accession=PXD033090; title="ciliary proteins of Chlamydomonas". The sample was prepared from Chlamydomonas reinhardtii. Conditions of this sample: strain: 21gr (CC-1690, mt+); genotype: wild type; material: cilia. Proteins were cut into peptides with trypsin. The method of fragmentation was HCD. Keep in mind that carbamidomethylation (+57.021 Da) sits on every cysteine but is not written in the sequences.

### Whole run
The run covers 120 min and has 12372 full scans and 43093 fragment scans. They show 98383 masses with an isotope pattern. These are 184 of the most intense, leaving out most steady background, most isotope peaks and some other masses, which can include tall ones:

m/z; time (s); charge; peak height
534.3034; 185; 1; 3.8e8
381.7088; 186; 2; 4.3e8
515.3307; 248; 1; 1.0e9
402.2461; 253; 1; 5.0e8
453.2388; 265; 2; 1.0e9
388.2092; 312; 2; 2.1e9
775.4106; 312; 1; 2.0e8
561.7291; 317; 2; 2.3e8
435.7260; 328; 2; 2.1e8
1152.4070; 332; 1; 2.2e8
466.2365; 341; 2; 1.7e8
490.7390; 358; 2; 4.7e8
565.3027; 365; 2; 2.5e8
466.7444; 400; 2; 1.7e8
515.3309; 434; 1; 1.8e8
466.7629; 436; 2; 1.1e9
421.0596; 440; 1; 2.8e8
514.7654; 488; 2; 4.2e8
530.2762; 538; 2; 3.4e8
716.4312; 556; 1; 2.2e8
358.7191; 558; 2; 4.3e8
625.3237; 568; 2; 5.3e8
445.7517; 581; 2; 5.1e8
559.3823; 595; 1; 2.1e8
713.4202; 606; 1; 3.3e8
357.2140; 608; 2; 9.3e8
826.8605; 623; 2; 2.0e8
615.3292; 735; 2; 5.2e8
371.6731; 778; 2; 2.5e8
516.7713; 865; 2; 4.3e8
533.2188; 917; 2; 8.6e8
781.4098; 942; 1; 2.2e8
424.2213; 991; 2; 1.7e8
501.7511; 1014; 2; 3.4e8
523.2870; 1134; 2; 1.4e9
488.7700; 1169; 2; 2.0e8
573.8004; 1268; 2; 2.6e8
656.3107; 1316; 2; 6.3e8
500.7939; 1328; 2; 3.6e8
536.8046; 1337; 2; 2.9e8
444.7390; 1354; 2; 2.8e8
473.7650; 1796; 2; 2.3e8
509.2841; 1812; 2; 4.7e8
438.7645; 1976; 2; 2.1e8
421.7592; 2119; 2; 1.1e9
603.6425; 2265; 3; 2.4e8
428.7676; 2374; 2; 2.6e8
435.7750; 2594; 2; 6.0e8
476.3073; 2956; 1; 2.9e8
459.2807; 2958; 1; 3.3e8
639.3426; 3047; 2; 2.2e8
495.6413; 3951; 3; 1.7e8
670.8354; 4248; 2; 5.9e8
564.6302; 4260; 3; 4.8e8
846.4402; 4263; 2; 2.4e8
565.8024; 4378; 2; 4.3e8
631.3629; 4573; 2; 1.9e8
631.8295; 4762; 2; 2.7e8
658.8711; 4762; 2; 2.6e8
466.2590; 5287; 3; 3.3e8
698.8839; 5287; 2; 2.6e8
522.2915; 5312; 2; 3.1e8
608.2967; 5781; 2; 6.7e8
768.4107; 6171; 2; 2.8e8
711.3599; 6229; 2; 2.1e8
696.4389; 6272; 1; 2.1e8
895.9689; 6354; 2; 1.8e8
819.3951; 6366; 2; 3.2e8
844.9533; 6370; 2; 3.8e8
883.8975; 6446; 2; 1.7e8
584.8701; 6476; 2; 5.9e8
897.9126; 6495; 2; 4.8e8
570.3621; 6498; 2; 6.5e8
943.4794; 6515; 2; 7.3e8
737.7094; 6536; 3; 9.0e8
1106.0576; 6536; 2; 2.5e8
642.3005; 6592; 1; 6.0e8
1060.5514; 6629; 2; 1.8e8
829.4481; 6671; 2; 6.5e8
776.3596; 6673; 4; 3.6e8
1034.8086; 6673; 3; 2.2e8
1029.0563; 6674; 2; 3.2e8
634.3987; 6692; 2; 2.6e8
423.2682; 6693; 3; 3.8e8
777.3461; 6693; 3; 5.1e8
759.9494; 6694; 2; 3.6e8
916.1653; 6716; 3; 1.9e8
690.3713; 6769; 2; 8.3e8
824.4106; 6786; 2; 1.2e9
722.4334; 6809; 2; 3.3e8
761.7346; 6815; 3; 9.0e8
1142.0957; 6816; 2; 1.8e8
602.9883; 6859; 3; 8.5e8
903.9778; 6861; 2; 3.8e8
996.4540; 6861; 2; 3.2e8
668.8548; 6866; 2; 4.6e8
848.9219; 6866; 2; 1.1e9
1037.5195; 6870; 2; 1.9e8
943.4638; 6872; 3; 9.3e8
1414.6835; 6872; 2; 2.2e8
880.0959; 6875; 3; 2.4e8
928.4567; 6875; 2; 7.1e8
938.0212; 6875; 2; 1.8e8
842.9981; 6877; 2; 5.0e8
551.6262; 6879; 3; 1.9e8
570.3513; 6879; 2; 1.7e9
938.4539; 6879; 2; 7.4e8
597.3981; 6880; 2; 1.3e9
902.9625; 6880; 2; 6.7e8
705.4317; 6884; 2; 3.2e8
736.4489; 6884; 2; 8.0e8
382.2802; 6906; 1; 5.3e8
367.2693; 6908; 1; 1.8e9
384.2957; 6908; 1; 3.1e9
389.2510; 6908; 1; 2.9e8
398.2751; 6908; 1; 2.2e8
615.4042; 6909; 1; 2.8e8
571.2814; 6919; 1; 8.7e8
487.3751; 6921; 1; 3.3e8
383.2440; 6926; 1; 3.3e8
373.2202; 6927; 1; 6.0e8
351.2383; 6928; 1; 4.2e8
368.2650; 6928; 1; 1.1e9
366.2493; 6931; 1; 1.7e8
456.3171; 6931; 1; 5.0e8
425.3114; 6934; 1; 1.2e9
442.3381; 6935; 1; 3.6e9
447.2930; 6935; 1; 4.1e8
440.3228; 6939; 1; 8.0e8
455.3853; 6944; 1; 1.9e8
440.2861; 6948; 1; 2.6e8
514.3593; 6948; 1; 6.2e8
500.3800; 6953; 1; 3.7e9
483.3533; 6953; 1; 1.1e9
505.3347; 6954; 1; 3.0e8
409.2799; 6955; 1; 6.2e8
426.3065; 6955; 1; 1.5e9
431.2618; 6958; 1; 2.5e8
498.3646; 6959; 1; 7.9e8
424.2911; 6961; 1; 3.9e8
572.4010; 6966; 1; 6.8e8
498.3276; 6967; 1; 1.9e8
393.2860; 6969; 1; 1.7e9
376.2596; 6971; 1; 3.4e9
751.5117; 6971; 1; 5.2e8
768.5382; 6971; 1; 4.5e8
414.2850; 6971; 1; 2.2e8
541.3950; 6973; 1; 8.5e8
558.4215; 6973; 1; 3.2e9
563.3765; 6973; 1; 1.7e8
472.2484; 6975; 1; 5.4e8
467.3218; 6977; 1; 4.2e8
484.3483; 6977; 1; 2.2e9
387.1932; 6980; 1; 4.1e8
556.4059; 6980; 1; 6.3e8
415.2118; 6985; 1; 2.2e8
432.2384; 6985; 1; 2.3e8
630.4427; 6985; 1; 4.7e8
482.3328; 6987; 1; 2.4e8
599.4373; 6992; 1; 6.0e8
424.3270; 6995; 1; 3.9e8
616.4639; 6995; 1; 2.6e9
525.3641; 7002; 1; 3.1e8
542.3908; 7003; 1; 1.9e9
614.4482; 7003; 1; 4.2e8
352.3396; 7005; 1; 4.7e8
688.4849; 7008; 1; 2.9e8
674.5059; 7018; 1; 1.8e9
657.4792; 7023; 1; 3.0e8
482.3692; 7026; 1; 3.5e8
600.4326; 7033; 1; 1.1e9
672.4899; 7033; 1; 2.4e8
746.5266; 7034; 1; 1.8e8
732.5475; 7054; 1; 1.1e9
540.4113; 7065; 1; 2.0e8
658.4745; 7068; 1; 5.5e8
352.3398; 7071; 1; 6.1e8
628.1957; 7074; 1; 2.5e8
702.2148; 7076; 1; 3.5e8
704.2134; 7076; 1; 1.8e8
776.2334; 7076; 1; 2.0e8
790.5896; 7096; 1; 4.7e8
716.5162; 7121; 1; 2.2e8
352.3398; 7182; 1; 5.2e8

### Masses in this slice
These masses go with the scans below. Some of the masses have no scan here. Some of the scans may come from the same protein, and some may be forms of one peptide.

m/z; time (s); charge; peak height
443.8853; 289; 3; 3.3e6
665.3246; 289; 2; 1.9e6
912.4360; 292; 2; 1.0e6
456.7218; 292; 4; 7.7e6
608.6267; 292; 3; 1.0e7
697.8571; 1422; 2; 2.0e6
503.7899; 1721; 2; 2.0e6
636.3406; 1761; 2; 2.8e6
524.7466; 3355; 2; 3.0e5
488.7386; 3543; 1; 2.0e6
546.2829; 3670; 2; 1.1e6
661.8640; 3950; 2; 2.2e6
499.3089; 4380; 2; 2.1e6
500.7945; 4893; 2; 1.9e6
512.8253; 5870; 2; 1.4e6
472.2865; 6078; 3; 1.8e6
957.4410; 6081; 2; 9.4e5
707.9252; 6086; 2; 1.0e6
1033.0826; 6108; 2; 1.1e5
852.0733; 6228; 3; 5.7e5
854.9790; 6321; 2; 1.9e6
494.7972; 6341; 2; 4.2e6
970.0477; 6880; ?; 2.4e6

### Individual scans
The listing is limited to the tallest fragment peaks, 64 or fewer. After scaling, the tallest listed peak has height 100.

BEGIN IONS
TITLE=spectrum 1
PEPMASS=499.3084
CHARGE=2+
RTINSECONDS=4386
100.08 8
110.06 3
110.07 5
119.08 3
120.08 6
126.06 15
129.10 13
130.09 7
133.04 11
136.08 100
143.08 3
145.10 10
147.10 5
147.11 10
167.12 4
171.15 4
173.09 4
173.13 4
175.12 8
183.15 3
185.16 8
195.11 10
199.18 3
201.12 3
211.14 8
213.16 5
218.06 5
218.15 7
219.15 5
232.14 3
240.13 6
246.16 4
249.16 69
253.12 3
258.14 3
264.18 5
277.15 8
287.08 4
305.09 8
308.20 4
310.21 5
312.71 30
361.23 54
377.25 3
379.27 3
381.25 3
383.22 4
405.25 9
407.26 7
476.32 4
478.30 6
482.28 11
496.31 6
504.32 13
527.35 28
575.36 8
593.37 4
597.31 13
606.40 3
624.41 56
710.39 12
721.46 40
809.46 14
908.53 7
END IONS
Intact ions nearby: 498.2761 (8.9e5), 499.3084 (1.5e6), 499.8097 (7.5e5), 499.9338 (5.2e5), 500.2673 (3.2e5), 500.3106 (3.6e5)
Assignments:
147.11 → y1
218.15 → y2
527.35 → y5
264.18 → y5^2
624.41 → y6
312.71 → y6^2
721.46 → y7
361.23 → y7^2
277.15 → b2
129.10 → y1-H2O
130.09 → y1-NH3
201.12 → y2-NH3
249.16 → a2
167.12 → internal PP-CO
183.15 → internal LP-CO
185.16 → internal LV-CO
195.11 → internal PP
211.14 → internal LP
213.16 → internal LV
308.20 → internal LPP
310.21 → internal PLV
381.25 → internal PLVA
405.25 → internal LPPP
407.26 → internal PPLV
478.30 → internal PPLVA
504.32 → internal PPPLV
575.36 → internal PPPLVA
136.08 → Y immonium
Sequences that fit:
1. YLPPPLVAK (prob. 0.99)
Probable co-eluting peptide: ATCGSLVVIDVHAR (3+), giving b2 173.09, y1 175.12, y2 246.16, y3 383.22, y4 482.28, y5 597.31, y6 710.39, y7 809.46, y8 908.53

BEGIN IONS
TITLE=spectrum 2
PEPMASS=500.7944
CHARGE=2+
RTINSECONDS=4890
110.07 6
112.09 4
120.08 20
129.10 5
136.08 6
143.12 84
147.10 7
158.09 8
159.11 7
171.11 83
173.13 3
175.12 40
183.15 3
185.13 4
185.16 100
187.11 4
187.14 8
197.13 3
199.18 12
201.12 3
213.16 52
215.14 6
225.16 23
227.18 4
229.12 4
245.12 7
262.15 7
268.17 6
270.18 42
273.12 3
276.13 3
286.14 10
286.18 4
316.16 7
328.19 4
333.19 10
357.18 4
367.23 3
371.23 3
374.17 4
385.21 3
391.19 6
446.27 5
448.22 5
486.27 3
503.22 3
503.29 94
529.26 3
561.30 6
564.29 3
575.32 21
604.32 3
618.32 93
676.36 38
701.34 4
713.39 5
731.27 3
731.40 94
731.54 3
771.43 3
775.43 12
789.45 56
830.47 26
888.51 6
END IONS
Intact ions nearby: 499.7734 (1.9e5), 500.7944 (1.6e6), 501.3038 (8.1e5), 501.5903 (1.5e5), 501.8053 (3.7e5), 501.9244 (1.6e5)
Assignments:
175.12 → y1
262.15 → y2
333.19 → y3
446.27 → y4
503.29 → y5
618.32 → y6
731.40 → y7
830.47 → y8
171.11 → b2
270.18 → b3
158.09 → y1-NH3
245.12 → y2-NH3
316.16 → y3-NH3
486.27 → y5-NH3
713.39 → y7-H2O
143.12 → a2
185.13 → internal LA
201.12 → internal LD-CO
229.12 → internal LD
286.14 → internal LDG
328.19 → internal VLD
357.18 → internal DGLA
385.21 → internal VLDG
112.09 → R-NH3 immonium
Sequences that fit:
1. GLVLDGLASR (prob. 0.99)
Probable co-eluting peptide: LVITALTDR (2+), giving b2 213.16, y3 391.19, y5 575.32, y6 676.36, y7 789.45

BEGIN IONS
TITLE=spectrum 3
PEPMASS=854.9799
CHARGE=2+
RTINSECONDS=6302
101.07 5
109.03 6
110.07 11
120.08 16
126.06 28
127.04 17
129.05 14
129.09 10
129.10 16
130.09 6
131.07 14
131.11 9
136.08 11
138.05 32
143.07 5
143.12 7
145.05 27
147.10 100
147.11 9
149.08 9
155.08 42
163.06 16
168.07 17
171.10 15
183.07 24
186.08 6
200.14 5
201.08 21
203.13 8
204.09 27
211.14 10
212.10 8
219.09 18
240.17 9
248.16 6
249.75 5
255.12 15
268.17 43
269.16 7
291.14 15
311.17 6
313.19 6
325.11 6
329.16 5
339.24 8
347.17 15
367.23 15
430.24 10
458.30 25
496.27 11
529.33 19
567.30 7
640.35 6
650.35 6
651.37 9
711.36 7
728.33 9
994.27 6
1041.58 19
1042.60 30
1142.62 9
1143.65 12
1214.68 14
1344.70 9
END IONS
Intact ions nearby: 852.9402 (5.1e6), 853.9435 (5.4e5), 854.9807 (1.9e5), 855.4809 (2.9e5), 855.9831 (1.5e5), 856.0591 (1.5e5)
Assignments:
147.11 → y1
248.16 → y2
458.30 → y4
529.33 → y5
1041.58 → y11
1142.62 → y12
155.08 → b2
268.17 → b3
367.23 → b4
496.27 → b5
567.30 → b6
129.10 → y1-H2O
130.09 → y1-NH3
650.35 → b7-H2O
240.17 → a3
339.24 → a4
Sequences that fit:
1. PGIVEATPSSGAIAPLTK (prob. 0.99)

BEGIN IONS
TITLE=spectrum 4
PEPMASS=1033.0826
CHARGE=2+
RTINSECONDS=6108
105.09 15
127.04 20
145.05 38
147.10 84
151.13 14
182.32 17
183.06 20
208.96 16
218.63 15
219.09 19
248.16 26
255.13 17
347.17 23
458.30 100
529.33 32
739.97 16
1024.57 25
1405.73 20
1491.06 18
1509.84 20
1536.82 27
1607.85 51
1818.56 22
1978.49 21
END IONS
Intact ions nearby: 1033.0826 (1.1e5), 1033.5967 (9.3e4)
Compared with scan 3, the neutral mass is about 356.21 Da heavier. The peaks in common include scan 3's y2, y4 and y5.
Assignments:
248.16 → y2
458.30 → y4
529.33 → y5
1024.57 → b10
1536.82 → b16
1607.85 → b17
1405.73 → b15-H2O
Sequences that fit:
1. LSRPGIVEATPSSGAIAPLTK (prob. 0.60)

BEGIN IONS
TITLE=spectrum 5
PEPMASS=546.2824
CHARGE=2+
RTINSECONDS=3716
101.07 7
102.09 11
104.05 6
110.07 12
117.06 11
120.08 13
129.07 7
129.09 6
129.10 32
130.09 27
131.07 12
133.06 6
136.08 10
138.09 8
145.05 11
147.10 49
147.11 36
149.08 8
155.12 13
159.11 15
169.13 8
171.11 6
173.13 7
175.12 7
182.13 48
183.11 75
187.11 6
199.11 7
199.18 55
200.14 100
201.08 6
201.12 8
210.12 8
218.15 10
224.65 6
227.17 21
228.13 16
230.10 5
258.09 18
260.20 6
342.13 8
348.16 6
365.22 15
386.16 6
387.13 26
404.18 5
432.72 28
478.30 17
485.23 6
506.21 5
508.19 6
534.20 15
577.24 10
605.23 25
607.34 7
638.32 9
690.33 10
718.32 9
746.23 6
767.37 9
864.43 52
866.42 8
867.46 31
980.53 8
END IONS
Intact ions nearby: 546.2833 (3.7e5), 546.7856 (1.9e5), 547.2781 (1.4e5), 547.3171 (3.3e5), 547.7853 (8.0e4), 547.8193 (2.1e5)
Assignments:
147.11 → y1
260.20 → y2
478.30 → y4
607.34 → y5
767.37 → y6
864.43 → y7
432.72 → y7^2
228.13 → b2
129.10 → y1-H2O
130.09 → y1-NH3
210.12 → b2-H2O
101.07 → a1
200.14 → a2
348.16 → internal EFA
387.13 → internal PCE
508.19 → internal CEFA
534.20 → internal PCEF
718.32 → internal PCEFAI
120.08 → F immonium
Sequences that fit:
1. QVPCEFAIK (prob. 0.99)

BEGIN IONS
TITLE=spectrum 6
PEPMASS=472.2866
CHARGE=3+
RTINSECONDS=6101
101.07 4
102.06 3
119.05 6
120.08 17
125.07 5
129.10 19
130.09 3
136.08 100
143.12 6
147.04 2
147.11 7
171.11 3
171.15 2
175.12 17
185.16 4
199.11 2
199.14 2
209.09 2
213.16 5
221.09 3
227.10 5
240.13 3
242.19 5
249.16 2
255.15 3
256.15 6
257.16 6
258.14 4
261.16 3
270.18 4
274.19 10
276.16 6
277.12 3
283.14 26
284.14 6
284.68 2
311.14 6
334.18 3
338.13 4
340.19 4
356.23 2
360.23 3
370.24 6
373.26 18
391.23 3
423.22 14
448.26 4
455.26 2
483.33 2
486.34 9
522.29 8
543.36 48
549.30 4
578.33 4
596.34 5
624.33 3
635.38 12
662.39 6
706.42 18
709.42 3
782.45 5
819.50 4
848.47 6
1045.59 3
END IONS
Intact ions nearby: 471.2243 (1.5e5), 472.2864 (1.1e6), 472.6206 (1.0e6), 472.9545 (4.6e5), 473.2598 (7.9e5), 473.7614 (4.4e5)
Assignments:
175.12 → y1
274.19 → y2
373.26 → y3
486.34 → y4
543.36 → y5
706.42 → y6
819.50 → y7
242.19 → b2
370.24 → b3
596.34 → b5
709.42 → b6
257.16 → y2-NH3
356.23 → y3-NH3
578.33 → b5-H2O
143.12 → internal GL-CO
171.11 → internal GL
171.15 → internal VV-CO
185.16 → internal LV-CO
199.11 → internal PE-CO
199.14 → internal VV
209.09 → internal PE-H2O
213.16 → internal LV
221.09 → internal YG
227.10 → internal PE
270.18 → internal GLV
334.18 → internal LYG
340.19 → internal PEL
101.07 → Q immonium
102.06 → E immonium
136.08 → Y immonium
Sequences that fit:
1. LKQPELYGLVVR (prob. 0.99)

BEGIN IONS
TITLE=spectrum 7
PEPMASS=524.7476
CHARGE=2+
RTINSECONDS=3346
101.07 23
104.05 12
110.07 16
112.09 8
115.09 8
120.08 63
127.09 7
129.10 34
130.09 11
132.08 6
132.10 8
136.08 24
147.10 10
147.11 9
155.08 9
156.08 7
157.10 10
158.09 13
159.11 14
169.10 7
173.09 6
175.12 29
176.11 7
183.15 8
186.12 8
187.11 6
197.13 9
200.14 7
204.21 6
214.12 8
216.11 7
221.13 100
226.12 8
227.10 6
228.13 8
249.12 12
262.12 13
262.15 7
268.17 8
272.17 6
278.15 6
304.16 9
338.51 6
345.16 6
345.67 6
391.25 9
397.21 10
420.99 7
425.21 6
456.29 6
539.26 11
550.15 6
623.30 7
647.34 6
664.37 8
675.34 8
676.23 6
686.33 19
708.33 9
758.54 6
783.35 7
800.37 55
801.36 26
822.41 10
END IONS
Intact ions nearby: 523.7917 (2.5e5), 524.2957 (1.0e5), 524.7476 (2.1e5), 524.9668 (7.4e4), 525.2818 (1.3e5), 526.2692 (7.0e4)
Assignments:
175.12 → y1
262.15 → y2
425.21 → y3
539.26 → y4
686.33 → y5
800.37 → y6
249.12 → b2
158.09 → y1-NH3
783.35 → y6-NH3
345.16 → b3-H2O
221.13 → a2
262.12 → internal FN
112.09 → R-NH3 immonium
120.08 → F immonium
136.08 → Y immonium
Sequences that fit:
1. TFNFNYSR (prob. 0.99)

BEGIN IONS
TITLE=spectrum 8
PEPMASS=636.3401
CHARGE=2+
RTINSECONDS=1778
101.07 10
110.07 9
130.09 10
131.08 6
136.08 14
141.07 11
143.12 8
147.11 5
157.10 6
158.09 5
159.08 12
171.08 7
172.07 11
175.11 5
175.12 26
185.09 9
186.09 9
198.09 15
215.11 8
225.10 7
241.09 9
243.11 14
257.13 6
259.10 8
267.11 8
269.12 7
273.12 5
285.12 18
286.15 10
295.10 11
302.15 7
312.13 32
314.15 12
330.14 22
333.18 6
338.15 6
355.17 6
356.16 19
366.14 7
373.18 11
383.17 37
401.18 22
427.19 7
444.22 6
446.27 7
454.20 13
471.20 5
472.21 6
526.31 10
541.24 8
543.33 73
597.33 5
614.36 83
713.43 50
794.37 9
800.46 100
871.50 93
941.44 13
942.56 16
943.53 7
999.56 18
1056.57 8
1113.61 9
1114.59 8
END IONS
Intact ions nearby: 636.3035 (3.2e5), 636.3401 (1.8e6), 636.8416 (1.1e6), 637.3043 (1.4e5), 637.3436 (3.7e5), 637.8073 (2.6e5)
Assignments:
175.12 → y1
446.27 → y4
543.33 → y5
614.36 → y6
713.43 → y7
800.46 → y8
871.50 → y9
999.56 → y11
1056.57 → y12
1113.61 → y13
159.08 → b2
273.12 → b4
330.14 → b5
401.18 → b6
472.21 → b7
158.09 → y1-NH3
597.33 → y6-NH3
141.07 → b2-H2O
198.09 → b3-H2O
312.13 → b5-H2O
383.17 → b6-H2O
454.20 → b7-H2O
541.24 → b8-H2O
131.08 → a2
302.15 → a5
373.18 → a6
444.22 → a7
157.10 → internal PS-CO
172.07 → internal GGG
185.09 → internal PS
186.09 → internal GGA
243.11 → internal GGGA
257.13 → internal GGAA
259.10 → internal SGGG
Sequences that fit:
1. ASGGGAASVAPSALR (prob. 0.99)

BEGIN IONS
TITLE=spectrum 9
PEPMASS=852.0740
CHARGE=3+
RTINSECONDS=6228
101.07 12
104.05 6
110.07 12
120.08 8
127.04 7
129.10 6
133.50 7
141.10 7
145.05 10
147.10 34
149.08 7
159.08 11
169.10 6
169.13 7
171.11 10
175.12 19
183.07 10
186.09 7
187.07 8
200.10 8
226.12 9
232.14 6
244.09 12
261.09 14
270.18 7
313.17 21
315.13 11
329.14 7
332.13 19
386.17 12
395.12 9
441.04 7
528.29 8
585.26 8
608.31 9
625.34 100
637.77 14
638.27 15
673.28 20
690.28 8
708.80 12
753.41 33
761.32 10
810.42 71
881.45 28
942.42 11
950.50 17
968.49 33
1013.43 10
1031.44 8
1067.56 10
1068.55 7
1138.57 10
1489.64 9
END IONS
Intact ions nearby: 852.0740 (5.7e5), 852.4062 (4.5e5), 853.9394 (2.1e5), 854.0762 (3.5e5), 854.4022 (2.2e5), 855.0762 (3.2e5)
Assignments:
175.12 → y1
232.14 → y2
528.29 → y6
625.34 → y7
313.17 → y7^2
753.41 → y9
810.42 → y10
881.45 → y11
968.49 → y12
1067.56 → y13
261.09 → b2
332.13 → b3
690.28 → b7
761.32 → b8
1031.44 → b11
608.31 → y7-NH3
1138.57 → y27-H2O^2
1013.43 → b11-H2O
141.10 → internal AP-CO
159.08 → internal AS
169.10 → internal AP
171.11 → internal AV
186.09 → internal AGG
187.07 → internal DA
200.10 → internal AQ
226.12 → internal GAP
244.09 → internal QD
315.13 → internal AQD
329.14 → internal EAQ
386.17 → internal AAQD
101.07 → Q immonium
104.05 → M immonium
Sequences that fit:
1. MEAASAEAQAAQDAAAVSAGGAPPAGAGR (prob. 0.99)

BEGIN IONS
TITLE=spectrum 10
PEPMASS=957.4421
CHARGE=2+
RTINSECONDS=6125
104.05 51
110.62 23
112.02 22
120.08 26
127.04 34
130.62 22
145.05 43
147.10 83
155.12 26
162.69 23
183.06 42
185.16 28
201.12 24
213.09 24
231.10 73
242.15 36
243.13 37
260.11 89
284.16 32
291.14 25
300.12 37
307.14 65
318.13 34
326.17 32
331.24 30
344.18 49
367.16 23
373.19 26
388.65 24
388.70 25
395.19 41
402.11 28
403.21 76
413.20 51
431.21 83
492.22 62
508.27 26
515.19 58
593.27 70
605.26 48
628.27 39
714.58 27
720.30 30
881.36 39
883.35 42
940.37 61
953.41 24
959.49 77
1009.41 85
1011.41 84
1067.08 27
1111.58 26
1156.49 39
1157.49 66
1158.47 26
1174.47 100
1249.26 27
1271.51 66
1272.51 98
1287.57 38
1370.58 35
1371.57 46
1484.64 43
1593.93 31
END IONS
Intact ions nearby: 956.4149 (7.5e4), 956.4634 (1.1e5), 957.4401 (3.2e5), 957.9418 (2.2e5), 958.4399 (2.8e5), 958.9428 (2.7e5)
Assignments:
307.14 → y2
492.22 → y4
593.27 → y5
881.36 → y7
1009.41 → y9
1156.49 → y10
1271.51 → y11
1370.58 → y12
201.12 → b2
431.21 → b4
284.16 → b3-H2O
413.20 → b4-H2O
300.12 → internal STE-H2O
318.13 → internal STE
326.17 → internal TEL-H2O
344.18 → internal TEL
120.08 → F immonium
1272.51 → y11 M+1
Sequences that fit:
1. LSTELVDFGACQTGQCK (prob. 0.99)

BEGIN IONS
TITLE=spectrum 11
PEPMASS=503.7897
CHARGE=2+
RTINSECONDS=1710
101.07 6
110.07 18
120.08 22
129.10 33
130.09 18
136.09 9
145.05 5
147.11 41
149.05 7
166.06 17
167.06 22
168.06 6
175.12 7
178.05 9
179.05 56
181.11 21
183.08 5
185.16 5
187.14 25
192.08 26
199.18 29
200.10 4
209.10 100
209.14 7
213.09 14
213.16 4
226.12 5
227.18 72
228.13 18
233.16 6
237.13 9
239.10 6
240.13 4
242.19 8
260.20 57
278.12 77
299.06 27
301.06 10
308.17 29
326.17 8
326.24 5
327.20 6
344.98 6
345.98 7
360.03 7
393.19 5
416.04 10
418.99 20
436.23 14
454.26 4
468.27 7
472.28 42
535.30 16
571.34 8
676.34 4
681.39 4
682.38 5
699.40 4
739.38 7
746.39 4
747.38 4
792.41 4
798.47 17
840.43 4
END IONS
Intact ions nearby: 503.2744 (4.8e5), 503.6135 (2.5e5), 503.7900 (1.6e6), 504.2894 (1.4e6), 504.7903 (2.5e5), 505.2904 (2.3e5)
Assignments:
147.11 → y1
260.20 → y2
472.28 → y4
571.34 → y5
699.40 → y6
798.47 → y7
468.27 → y8^2
209.10 → b2
308.17 → b3
436.23 → b4
535.30 → b5
747.38 → b7
129.10 → y1-H2O
130.09 → y1-NH3
242.19 → y2-H2O
454.26 → y4-H2O
681.39 → y6-H2O
682.38 → y6-NH3
181.11 → a2
326.17 → internal PDL
327.20 → internal VQV
101.07 → Q immonium
110.07 → H immonium
Sequences that fit:
1. AHVQVPDLK (prob. 0.99)

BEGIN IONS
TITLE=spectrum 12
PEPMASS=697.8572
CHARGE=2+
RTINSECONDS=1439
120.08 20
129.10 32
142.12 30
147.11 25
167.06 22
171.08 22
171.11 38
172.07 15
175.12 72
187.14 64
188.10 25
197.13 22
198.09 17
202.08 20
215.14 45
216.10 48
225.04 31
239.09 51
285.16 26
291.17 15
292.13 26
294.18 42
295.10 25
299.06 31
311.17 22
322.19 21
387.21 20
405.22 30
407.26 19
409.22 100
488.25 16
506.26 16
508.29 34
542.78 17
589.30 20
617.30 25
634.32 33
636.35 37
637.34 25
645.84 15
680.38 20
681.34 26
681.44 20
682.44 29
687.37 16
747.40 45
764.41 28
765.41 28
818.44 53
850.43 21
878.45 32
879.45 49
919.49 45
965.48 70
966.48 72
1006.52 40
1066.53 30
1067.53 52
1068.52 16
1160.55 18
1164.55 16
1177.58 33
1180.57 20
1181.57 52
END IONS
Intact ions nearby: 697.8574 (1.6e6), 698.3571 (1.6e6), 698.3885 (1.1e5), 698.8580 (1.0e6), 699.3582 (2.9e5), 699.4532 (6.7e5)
Assignments:
175.12 → y1
322.19 → y2
409.22 → y3
508.29 → y4
636.35 → y5
764.41 → y6
878.45 → y7
965.48 → y8
1066.53 → y9
1180.57 → y10
215.14 → b2
197.13 → b2-H2O
311.17 → b3-H2O
187.14 → a2
120.08 → F immonium
966.48 → y8 M+1
Sequences that fit:
1. LTNTSNQQVSFR (prob. 0.99)

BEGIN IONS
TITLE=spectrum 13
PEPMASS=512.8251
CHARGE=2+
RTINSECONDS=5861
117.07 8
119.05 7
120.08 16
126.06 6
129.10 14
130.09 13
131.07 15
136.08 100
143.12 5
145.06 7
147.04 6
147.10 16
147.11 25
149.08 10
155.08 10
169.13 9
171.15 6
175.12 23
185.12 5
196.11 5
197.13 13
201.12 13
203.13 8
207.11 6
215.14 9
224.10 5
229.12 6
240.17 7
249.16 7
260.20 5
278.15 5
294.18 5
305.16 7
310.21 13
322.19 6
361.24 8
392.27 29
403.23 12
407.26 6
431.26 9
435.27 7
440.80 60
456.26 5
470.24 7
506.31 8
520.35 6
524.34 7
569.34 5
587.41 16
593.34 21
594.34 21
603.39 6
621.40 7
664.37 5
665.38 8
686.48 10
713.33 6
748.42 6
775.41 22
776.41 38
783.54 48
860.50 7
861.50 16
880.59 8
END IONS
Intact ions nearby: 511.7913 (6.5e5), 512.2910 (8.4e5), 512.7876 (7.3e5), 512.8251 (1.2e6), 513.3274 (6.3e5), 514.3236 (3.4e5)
Assignments:
147.11 → y1
260.20 → y2
361.24 → y3
587.41 → y5
686.48 → y6
783.54 → y7
392.27 → y7^2
880.59 → y8
440.80 → y8^2
145.06 → b2
129.10 → y1-H2O
130.09 → y1-NH3
224.10 → b3-H2O
117.07 → a2
294.18 → internal PPV
310.21 → internal PVL
407.26 → internal PPVL
520.35 → internal PPVLL
524.34 → internal PVLLT
621.40 → internal PPVLLT
Sequences that fit:
1. GSPPVLLTLK (prob. 0.99)

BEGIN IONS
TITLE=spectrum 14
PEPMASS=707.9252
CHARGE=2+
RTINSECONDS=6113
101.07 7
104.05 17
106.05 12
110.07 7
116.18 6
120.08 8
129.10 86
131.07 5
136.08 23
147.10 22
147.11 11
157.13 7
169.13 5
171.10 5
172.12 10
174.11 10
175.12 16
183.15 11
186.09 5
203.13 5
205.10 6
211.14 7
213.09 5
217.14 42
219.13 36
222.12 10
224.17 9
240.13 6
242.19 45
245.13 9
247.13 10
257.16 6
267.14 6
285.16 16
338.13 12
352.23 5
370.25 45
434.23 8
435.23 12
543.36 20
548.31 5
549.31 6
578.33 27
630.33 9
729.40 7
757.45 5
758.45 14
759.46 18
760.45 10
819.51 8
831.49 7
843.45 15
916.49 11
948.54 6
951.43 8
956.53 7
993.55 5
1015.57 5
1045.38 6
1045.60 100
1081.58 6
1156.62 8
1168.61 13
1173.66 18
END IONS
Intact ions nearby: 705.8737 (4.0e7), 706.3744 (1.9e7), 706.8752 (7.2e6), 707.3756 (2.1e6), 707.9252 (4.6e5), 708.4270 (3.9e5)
The same neutral mass as scan 6, at another charge and at about the same time. Shared peaks include that scan's b2, b3, y1, y5 and y7.
Assignments:
175.12 → y1
543.36 → y5
819.51 → y7
948.54 → y8
1045.60 → y9
1173.66 → y10
242.19 → b2
370.25 → b3
257.16 → y2-NH3
1156.62 → y10-NH3
224.17 → b2-H2O
352.23 → b3-H2O
578.33 → b5-H2O
101.07 → Q immonium
136.08 → Y immonium
Sequences that fit:
1. LKQPELYGLVVR (prob. 0.99)

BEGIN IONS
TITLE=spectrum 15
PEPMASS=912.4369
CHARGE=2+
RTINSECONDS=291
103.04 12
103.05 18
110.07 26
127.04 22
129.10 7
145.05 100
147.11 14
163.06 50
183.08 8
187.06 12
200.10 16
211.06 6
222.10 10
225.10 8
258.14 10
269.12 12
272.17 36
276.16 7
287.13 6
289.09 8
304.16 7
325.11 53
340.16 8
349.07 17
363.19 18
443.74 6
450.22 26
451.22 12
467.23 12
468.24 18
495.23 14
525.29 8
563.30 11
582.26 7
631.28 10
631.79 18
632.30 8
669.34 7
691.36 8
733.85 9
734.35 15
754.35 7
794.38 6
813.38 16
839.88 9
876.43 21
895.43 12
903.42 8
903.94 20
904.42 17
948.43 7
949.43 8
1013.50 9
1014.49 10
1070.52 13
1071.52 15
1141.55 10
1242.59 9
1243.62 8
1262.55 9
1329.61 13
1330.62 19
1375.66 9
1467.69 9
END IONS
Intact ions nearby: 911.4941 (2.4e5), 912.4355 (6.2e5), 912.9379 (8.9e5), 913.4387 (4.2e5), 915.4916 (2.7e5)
Assignments:
147.11 → y1
276.16 → y2
363.19 → y3
450.22 → y4
563.30 → y5
691.36 → y6
876.43 → y9
1013.50 → y10
1070.52 → y11
1141.55 → y12
1242.59 → y13
1329.61 → y14
733.85 → y15^2
200.10 → b2
287.13 → b3
495.23 → b5
582.26 → b6
754.35 → b8
948.43 → b10
631.28 → b14^2
129.10 → y1-H2O
258.14 → y2-H2O
183.08 → b2-NH3
269.12 → b3-H2O
340.16 → b4-H2O
467.23 → a5
903.42 → precursor-H2O^2
903.94 → precursor-NH3^2
110.07 → H immonium
734.35 → y15^2 M+1
949.43 → b10 M+1
1071.52 → y11 M+1
1330.62 → y14 M+1
Sequences that fit:
1. AQSAHSTAGHGGAQLSSEK (prob. 0.99)

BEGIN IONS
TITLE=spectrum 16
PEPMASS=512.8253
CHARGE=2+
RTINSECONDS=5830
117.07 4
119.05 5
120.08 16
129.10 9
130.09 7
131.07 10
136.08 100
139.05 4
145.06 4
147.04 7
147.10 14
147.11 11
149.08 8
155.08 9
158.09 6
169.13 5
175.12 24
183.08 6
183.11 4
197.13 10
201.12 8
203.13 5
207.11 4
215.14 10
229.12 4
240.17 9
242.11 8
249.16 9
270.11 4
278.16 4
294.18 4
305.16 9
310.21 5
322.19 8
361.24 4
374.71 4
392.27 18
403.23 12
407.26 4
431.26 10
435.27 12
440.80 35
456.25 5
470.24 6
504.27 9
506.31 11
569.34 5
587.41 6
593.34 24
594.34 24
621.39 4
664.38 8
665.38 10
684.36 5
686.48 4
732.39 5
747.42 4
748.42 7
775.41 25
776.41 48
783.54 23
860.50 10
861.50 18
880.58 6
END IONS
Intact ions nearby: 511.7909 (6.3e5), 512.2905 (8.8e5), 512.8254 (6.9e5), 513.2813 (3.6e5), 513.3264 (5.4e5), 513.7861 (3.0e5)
Same precursor as scan 13. Recurring here: that scan's y1, y3, y5, y6, y7, y7^2, y8 and y8^2.
Assignments:
147.11 → y1
361.24 → y3
587.41 → y5
686.48 → y6
783.54 → y7
392.27 → y7^2
880.58 → y8
440.80 → y8^2
145.06 → b2
242.11 → b3
129.10 → y1-H2O
130.09 → y1-NH3
117.07 → a2
Sequences that fit:
1. GSPPVLLTLK (prob. 0.99)

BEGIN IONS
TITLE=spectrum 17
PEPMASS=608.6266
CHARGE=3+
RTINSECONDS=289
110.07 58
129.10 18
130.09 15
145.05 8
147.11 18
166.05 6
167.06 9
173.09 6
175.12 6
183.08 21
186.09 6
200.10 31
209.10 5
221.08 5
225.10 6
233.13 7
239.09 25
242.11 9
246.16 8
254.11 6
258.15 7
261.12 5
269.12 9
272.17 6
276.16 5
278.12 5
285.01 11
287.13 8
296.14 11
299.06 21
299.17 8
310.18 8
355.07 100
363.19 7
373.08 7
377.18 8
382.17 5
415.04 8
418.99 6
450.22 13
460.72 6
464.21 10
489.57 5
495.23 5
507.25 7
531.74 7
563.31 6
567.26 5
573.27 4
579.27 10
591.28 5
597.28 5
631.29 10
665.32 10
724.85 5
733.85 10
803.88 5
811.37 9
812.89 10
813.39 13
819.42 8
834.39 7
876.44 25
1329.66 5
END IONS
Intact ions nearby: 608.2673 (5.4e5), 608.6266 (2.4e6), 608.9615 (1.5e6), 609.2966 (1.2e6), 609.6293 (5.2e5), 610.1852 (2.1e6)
The same neutral mass as scan 15, in a different charge state and at about the same time. Recurring here: scan 15's b14^2, y1, y2, y3, y4, y5, y9 and y15^2.
Assignments:
147.11 → y1
276.16 → y2
363.19 → y3
450.22 → y4
563.31 → y5
819.42 → y8
876.44 → y9
507.25 → y10^2
665.32 → y14^2
733.85 → y15^2
812.89 → y17^2
200.10 → b2
287.13 → b3
495.23 → b5
811.37 → b9
531.74 → b12^2
567.26 → b13^2
631.29 → b14^2
129.10 → y1-H2O
130.09 → y1-NH3
258.15 → y2-H2O
173.09 → y3-H2O^2
724.85 → y15-H2O^2
803.88 → y17-H2O^2
183.08 → b2-NH3
269.12 → b3-H2O
186.09 → internal GGA
209.10 → internal AH
225.10 → internal HS
278.12 → internal SAH-H2O
296.14 → internal SAH
110.07 → H immonium
813.39 → y17^2 M+1
Sequences that fit:
1. AQSAHSTAGHGGAQLSSEK (prob. 0.99)

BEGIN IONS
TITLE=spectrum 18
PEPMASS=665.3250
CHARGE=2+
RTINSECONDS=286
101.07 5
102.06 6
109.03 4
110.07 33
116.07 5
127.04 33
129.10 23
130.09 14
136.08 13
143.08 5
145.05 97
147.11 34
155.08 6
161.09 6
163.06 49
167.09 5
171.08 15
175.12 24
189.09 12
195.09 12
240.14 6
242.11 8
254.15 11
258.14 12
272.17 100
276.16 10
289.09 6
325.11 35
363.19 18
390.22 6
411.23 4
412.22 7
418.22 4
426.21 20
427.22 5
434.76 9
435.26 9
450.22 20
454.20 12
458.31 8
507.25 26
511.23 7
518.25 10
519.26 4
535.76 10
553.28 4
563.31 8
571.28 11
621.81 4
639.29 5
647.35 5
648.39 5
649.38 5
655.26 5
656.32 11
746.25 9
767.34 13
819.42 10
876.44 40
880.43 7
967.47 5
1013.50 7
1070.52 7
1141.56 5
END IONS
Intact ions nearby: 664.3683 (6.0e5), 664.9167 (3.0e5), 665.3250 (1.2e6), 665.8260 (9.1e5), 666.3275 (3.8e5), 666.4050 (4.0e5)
Relative to scan 17, this peptide measures about 494.22 Da lighter. The peaks in common include scan 17's y1, y2, y3, y4, y5, y8, y9 and y10^2.
Assignments:
147.11 → y1
276.16 → y2
363.19 → y3
450.22 → y4
563.31 → y5
819.42 → y8
876.44 → y9
1013.50 → y10
507.25 → y10^2
1070.52 → y11
535.76 → y11^2
1141.56 → y12
571.28 → y12^2
621.81 → y13^2
189.09 → b2
454.20 → b5
511.23 → b6
639.29 → b8
767.34 → b9
880.43 → b10
967.47 → b11
129.10 → y1-H2O
130.09 → y1-NH3
258.14 → y2-H2O
171.08 → b2-H2O
242.11 → b3-H2O
161.09 → a2
426.21 → a5
656.32 → precursor-H2O^2
101.07 → Q immonium
102.06 → E immonium
110.07 → H immonium
Sequences that fit:
1. STAGHGGAQLSSEK (prob. 0.99)

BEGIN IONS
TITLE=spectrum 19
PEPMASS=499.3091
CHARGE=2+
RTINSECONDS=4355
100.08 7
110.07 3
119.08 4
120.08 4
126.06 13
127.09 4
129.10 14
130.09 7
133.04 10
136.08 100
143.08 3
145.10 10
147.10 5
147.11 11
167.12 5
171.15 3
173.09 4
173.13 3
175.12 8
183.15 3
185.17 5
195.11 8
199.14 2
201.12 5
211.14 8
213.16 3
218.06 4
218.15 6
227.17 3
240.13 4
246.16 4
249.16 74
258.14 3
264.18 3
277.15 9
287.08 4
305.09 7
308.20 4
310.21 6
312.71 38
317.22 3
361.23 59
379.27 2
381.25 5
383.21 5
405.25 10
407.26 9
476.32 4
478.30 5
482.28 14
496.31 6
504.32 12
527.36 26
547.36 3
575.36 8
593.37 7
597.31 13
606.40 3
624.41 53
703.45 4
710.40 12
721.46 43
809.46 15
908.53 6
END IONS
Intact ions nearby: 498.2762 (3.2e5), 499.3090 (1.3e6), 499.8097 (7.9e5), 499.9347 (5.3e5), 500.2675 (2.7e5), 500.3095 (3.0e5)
Same precursor as scan 1. The peaks in common include scan 1's y1, y2, y5, y5^2, y6, y6^2, y7 and y7^2.
Assignments:
147.11 → y1
218.15 → y2
317.22 → y3
527.36 → y5
264.18 → y5^2
624.41 → y6
312.71 → y6^2
721.46 → y7
361.23 → y7^2
277.15 → b2
129.10 → y1-H2O
130.09 → y1-NH3
201.12 → y2-NH3
249.16 → a2
167.12 → internal PP-CO
183.15 → internal LP-CO
185.17 → internal LV-CO
195.11 → internal PP
211.14 → internal LP
213.16 → internal LV
308.20 → internal LPP
310.21 → internal PLV
381.25 → internal PLVA
405.25 → internal LPPP
407.26 → internal PPLV
478.30 → internal PPLVA
504.32 → internal PPPLV
575.36 → internal PPPLVA
136.08 → Y immonium
Sequences that fit:
1. YLPPPLVAK (prob. 0.99)

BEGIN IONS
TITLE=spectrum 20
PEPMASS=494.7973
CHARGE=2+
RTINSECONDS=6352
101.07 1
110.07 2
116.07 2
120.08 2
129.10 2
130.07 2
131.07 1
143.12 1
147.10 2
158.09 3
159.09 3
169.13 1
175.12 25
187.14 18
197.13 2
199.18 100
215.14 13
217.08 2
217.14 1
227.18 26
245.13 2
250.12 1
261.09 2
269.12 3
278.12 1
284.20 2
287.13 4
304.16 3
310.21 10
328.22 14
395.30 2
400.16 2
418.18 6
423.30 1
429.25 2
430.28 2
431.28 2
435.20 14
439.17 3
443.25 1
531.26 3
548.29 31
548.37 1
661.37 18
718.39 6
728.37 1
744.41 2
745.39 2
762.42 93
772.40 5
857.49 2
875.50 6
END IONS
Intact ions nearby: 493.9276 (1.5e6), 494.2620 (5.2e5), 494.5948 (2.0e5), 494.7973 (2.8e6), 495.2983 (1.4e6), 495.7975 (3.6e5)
Assignments:
175.12 → y1
304.16 → y2
435.20 → y3
548.29 → y4
661.37 → y5
762.42 → y6
875.50 → y7
227.18 → b2
328.22 → b3
158.09 → y1-NH3
287.13 → y2-NH3
418.18 → y3-NH3
531.26 → y4-NH3
744.41 → y6-H2O
745.39 → y6-NH3
857.49 → y7-H2O
429.25 → y7-H2O^2
310.21 → b3-H2O
423.30 → b4-H2O
199.18 → a2
187.14 → internal IT-CO
197.13 → internal IT-H2O
215.14 → internal IT
217.14 → internal LM-CO
245.13 → internal LM
261.09 → internal ME
Sequences that fit:
1. LITLLMER (prob. 0.99)

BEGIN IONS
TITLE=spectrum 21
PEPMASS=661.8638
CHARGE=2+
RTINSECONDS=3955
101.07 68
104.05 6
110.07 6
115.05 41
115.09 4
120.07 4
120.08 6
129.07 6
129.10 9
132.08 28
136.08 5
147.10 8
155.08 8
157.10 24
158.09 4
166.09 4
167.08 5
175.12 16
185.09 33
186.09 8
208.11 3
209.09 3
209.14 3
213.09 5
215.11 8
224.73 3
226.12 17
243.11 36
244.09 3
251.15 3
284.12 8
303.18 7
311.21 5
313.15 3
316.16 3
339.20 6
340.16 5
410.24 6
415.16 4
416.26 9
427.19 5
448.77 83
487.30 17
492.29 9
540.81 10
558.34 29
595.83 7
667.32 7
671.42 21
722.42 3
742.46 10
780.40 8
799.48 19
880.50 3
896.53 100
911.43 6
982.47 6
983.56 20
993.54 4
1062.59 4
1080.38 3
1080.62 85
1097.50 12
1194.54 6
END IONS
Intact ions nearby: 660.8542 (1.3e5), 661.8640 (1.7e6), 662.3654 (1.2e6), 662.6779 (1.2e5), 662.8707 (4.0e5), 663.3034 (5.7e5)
Assignments:
175.12 → y1
303.18 → y2
416.26 → y3
487.30 → y4
558.34 → y5
671.42 → y6
742.46 → y7
799.48 → y8
896.53 → y9
448.77 → y9^2
983.56 → y10
492.29 → y10^2
1080.62 → y11
540.81 → y11^2
115.05 → b2
243.11 → b3
340.16 → b4
427.19 → b5
158.09 → y1-NH3
215.11 → a3
129.07 → internal GA
155.08 → internal PG
157.10 → internal PS-CO
167.08 → internal PS-H2O
185.09 → internal PS
186.09 → internal GQ
226.12 → internal QP
313.15 → internal QPS
339.20 → internal PGAL
410.24 → internal PGALA
101.07 → Q immonium
Sequences that fit:
1. GGQPSPGALAALQR (prob. 0.99)

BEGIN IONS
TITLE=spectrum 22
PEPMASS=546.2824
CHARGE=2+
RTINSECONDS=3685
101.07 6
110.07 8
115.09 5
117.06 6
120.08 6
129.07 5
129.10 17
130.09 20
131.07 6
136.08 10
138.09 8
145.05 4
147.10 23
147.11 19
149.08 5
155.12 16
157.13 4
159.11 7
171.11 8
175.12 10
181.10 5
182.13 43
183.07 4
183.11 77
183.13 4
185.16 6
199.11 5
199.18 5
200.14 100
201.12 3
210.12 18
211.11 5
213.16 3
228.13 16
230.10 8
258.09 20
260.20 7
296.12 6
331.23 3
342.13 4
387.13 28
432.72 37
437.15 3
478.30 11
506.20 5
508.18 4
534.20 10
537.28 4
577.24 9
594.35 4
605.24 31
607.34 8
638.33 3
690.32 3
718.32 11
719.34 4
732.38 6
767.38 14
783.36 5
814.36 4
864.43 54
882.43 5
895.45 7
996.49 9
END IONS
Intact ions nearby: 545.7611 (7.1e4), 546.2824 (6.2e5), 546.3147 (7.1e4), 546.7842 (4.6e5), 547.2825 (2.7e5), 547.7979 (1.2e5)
The same precursor as scan 5. Recurring here: that scan's b2, y1, y2, y4, y5, y6, y7 and y7^2.
Assignments:
147.11 → y1
260.20 → y2
331.23 → y3
478.30 → y4
607.34 → y5
767.38 → y6
864.43 → y7
432.72 → y7^2
228.13 → b2
129.10 → y1-H2O
130.09 → y1-NH3
210.12 → b2-H2O
211.11 → b2-NH3
814.36 → b7-H2O
101.07 → a1
200.14 → a2
537.28 → precursor-H2O^2
230.10 → internal PC-CO
258.09 → internal PC
387.13 → internal PCE
437.15 → internal CEF
508.18 → internal CEFA
534.20 → internal PCEF
605.24 → internal PCEFA
718.32 → internal PCEFAI
120.08 → F immonium
Sequences that fit:
1. QVPCEFAIK (prob. 0.99)

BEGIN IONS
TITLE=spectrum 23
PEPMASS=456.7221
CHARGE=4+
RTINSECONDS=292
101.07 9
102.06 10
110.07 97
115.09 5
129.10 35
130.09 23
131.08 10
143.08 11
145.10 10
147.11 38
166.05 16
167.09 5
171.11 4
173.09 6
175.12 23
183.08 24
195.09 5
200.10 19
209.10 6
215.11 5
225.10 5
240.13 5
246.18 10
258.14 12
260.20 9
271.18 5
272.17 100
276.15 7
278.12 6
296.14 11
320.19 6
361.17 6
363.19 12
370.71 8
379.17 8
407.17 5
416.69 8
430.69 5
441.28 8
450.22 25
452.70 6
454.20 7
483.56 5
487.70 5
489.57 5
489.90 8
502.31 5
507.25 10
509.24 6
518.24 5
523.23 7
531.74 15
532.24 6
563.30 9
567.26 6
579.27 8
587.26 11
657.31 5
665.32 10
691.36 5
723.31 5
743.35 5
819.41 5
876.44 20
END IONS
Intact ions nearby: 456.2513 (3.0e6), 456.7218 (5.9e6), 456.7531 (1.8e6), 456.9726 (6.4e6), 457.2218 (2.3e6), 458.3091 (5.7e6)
Same neutral mass as scan 15, in a different charge state and at about the same time. The peaks in common include scan 15's b2, y1, y2, y3, y4, y5, y6 and y9.
Assignments:
147.11 → y1
276.15 → y2
363.19 → y3
450.22 → y4
563.30 → y5
691.36 → y6
819.41 → y8
876.44 → y9
507.25 → y10^2
665.32 → y14^2
489.57 → y15^3
200.10 → b2
531.74 → b12^2
567.26 → b13^2
129.10 → y1-H2O
130.09 → y1-NH3
258.14 → y2-H2O
173.09 → y3-H2O^2
183.08 → b2-NH3
523.23 → b12-NH3^2
167.09 → internal GH-CO
195.09 → internal GH
209.10 → internal AH
225.10 → internal HS
278.12 → internal SAH-H2O
296.14 → internal SAH
101.07 → Q immonium
102.06 → E immonium
110.07 → H immonium
489.90 → y15^3 M+1
Sequences that fit:
1. AQSAHSTAGHGGAQLSSEK (prob. 0.99)

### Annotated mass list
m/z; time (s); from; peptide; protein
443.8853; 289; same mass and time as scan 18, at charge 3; STAGHGGAQLSSEK; Uncharacterized protein (A0A2K3E6E5)
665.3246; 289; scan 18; STAGHGGAQLSSEK; Uncharacterized protein (A0A2K3E6E5)
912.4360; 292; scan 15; AQSAHSTAGHGGAQLSSEK; Uncharacterized protein (A0A2K3E6E5)
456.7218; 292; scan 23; AQSAHSTAGHGGAQLSSEK; Uncharacterized protein (A0A2K3E6E5)
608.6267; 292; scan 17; AQSAHSTAGHGGAQLSSEK; Uncharacterized protein (A0A2K3E6E5)
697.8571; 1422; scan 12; LTNTSNQQVSFR; Uncharacterized protein (A0A2K3E6E5)
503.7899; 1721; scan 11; AHVQVPDLK; Uncharacterized protein (A0A2K3E6E5)
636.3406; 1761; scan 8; ASGGGAASVAPSALR; Uncharacterized protein (A0A2K3E6E5)
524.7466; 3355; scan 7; TFNFNYSR; Uncharacterized protein (A0A2K3E6E5)
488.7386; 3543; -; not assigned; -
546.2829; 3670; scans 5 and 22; QVPCEFAIK; Uncharacterized protein (A0A2K3E6E5)
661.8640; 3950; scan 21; GGQPSPGALAALQR; Uncharacterized protein (A0A2K3E6E5)
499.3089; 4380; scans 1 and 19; YLPPPLVAK; Uncharacterized protein (A0A2K3E6E5)
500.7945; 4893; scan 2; GLVLDGLASR; Uncharacterized protein (A0A2K3E6E5)
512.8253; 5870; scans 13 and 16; GSPPVLLTLK; Uncharacterized protein (A0A2K3E6E5)
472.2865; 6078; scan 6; LKQPELYGLVVR; Uncharacterized protein (A0A2K3E6E5)
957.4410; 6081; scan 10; LSTELVDFGACQTGQCK; Uncharacterized protein (A0A2K3E6E5)
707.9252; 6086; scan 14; LKQPELYGLVVR; Uncharacterized protein (A0A2K3E6E5)
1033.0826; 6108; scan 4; LSRPGIVEATPSSGAIAPLTK (uncertain); Uncharacterized protein (A0A2K3E6E5), if the peptide is right
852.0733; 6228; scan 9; MEAASAEAQAAQDAAAVSAGGAPPAGAGR; Uncharacterized protein (A0A2K3E6E5)
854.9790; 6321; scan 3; PGIVEATPSSGAIAPLTK; Uncharacterized protein (A0A2K3E6E5)
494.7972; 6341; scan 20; LITLLMER; Uncharacterized protein (A0A2K3E6E5)
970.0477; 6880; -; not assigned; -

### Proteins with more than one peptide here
- Scans 1, 2, 3, 5, 6, 7, 8, 9, 10, 11, 12, 13, 14, 15, 16, 17, 18, 19, 20, 21, 22 and 23: 16 peptides of Uncharacterized protein (CHLRE_01g025400v5, A0A2K3E6E5). These scans cover residues 1295-1302, 1306-1323, 1477-1495, 1506-1513, 1542-1555, 1579-1593, 1666-1677, 1735-1770, 1781-1789, 1953-1981, 2129-2140 and 2156-2174 of its 4929 residues. Scan 4 may belong here too.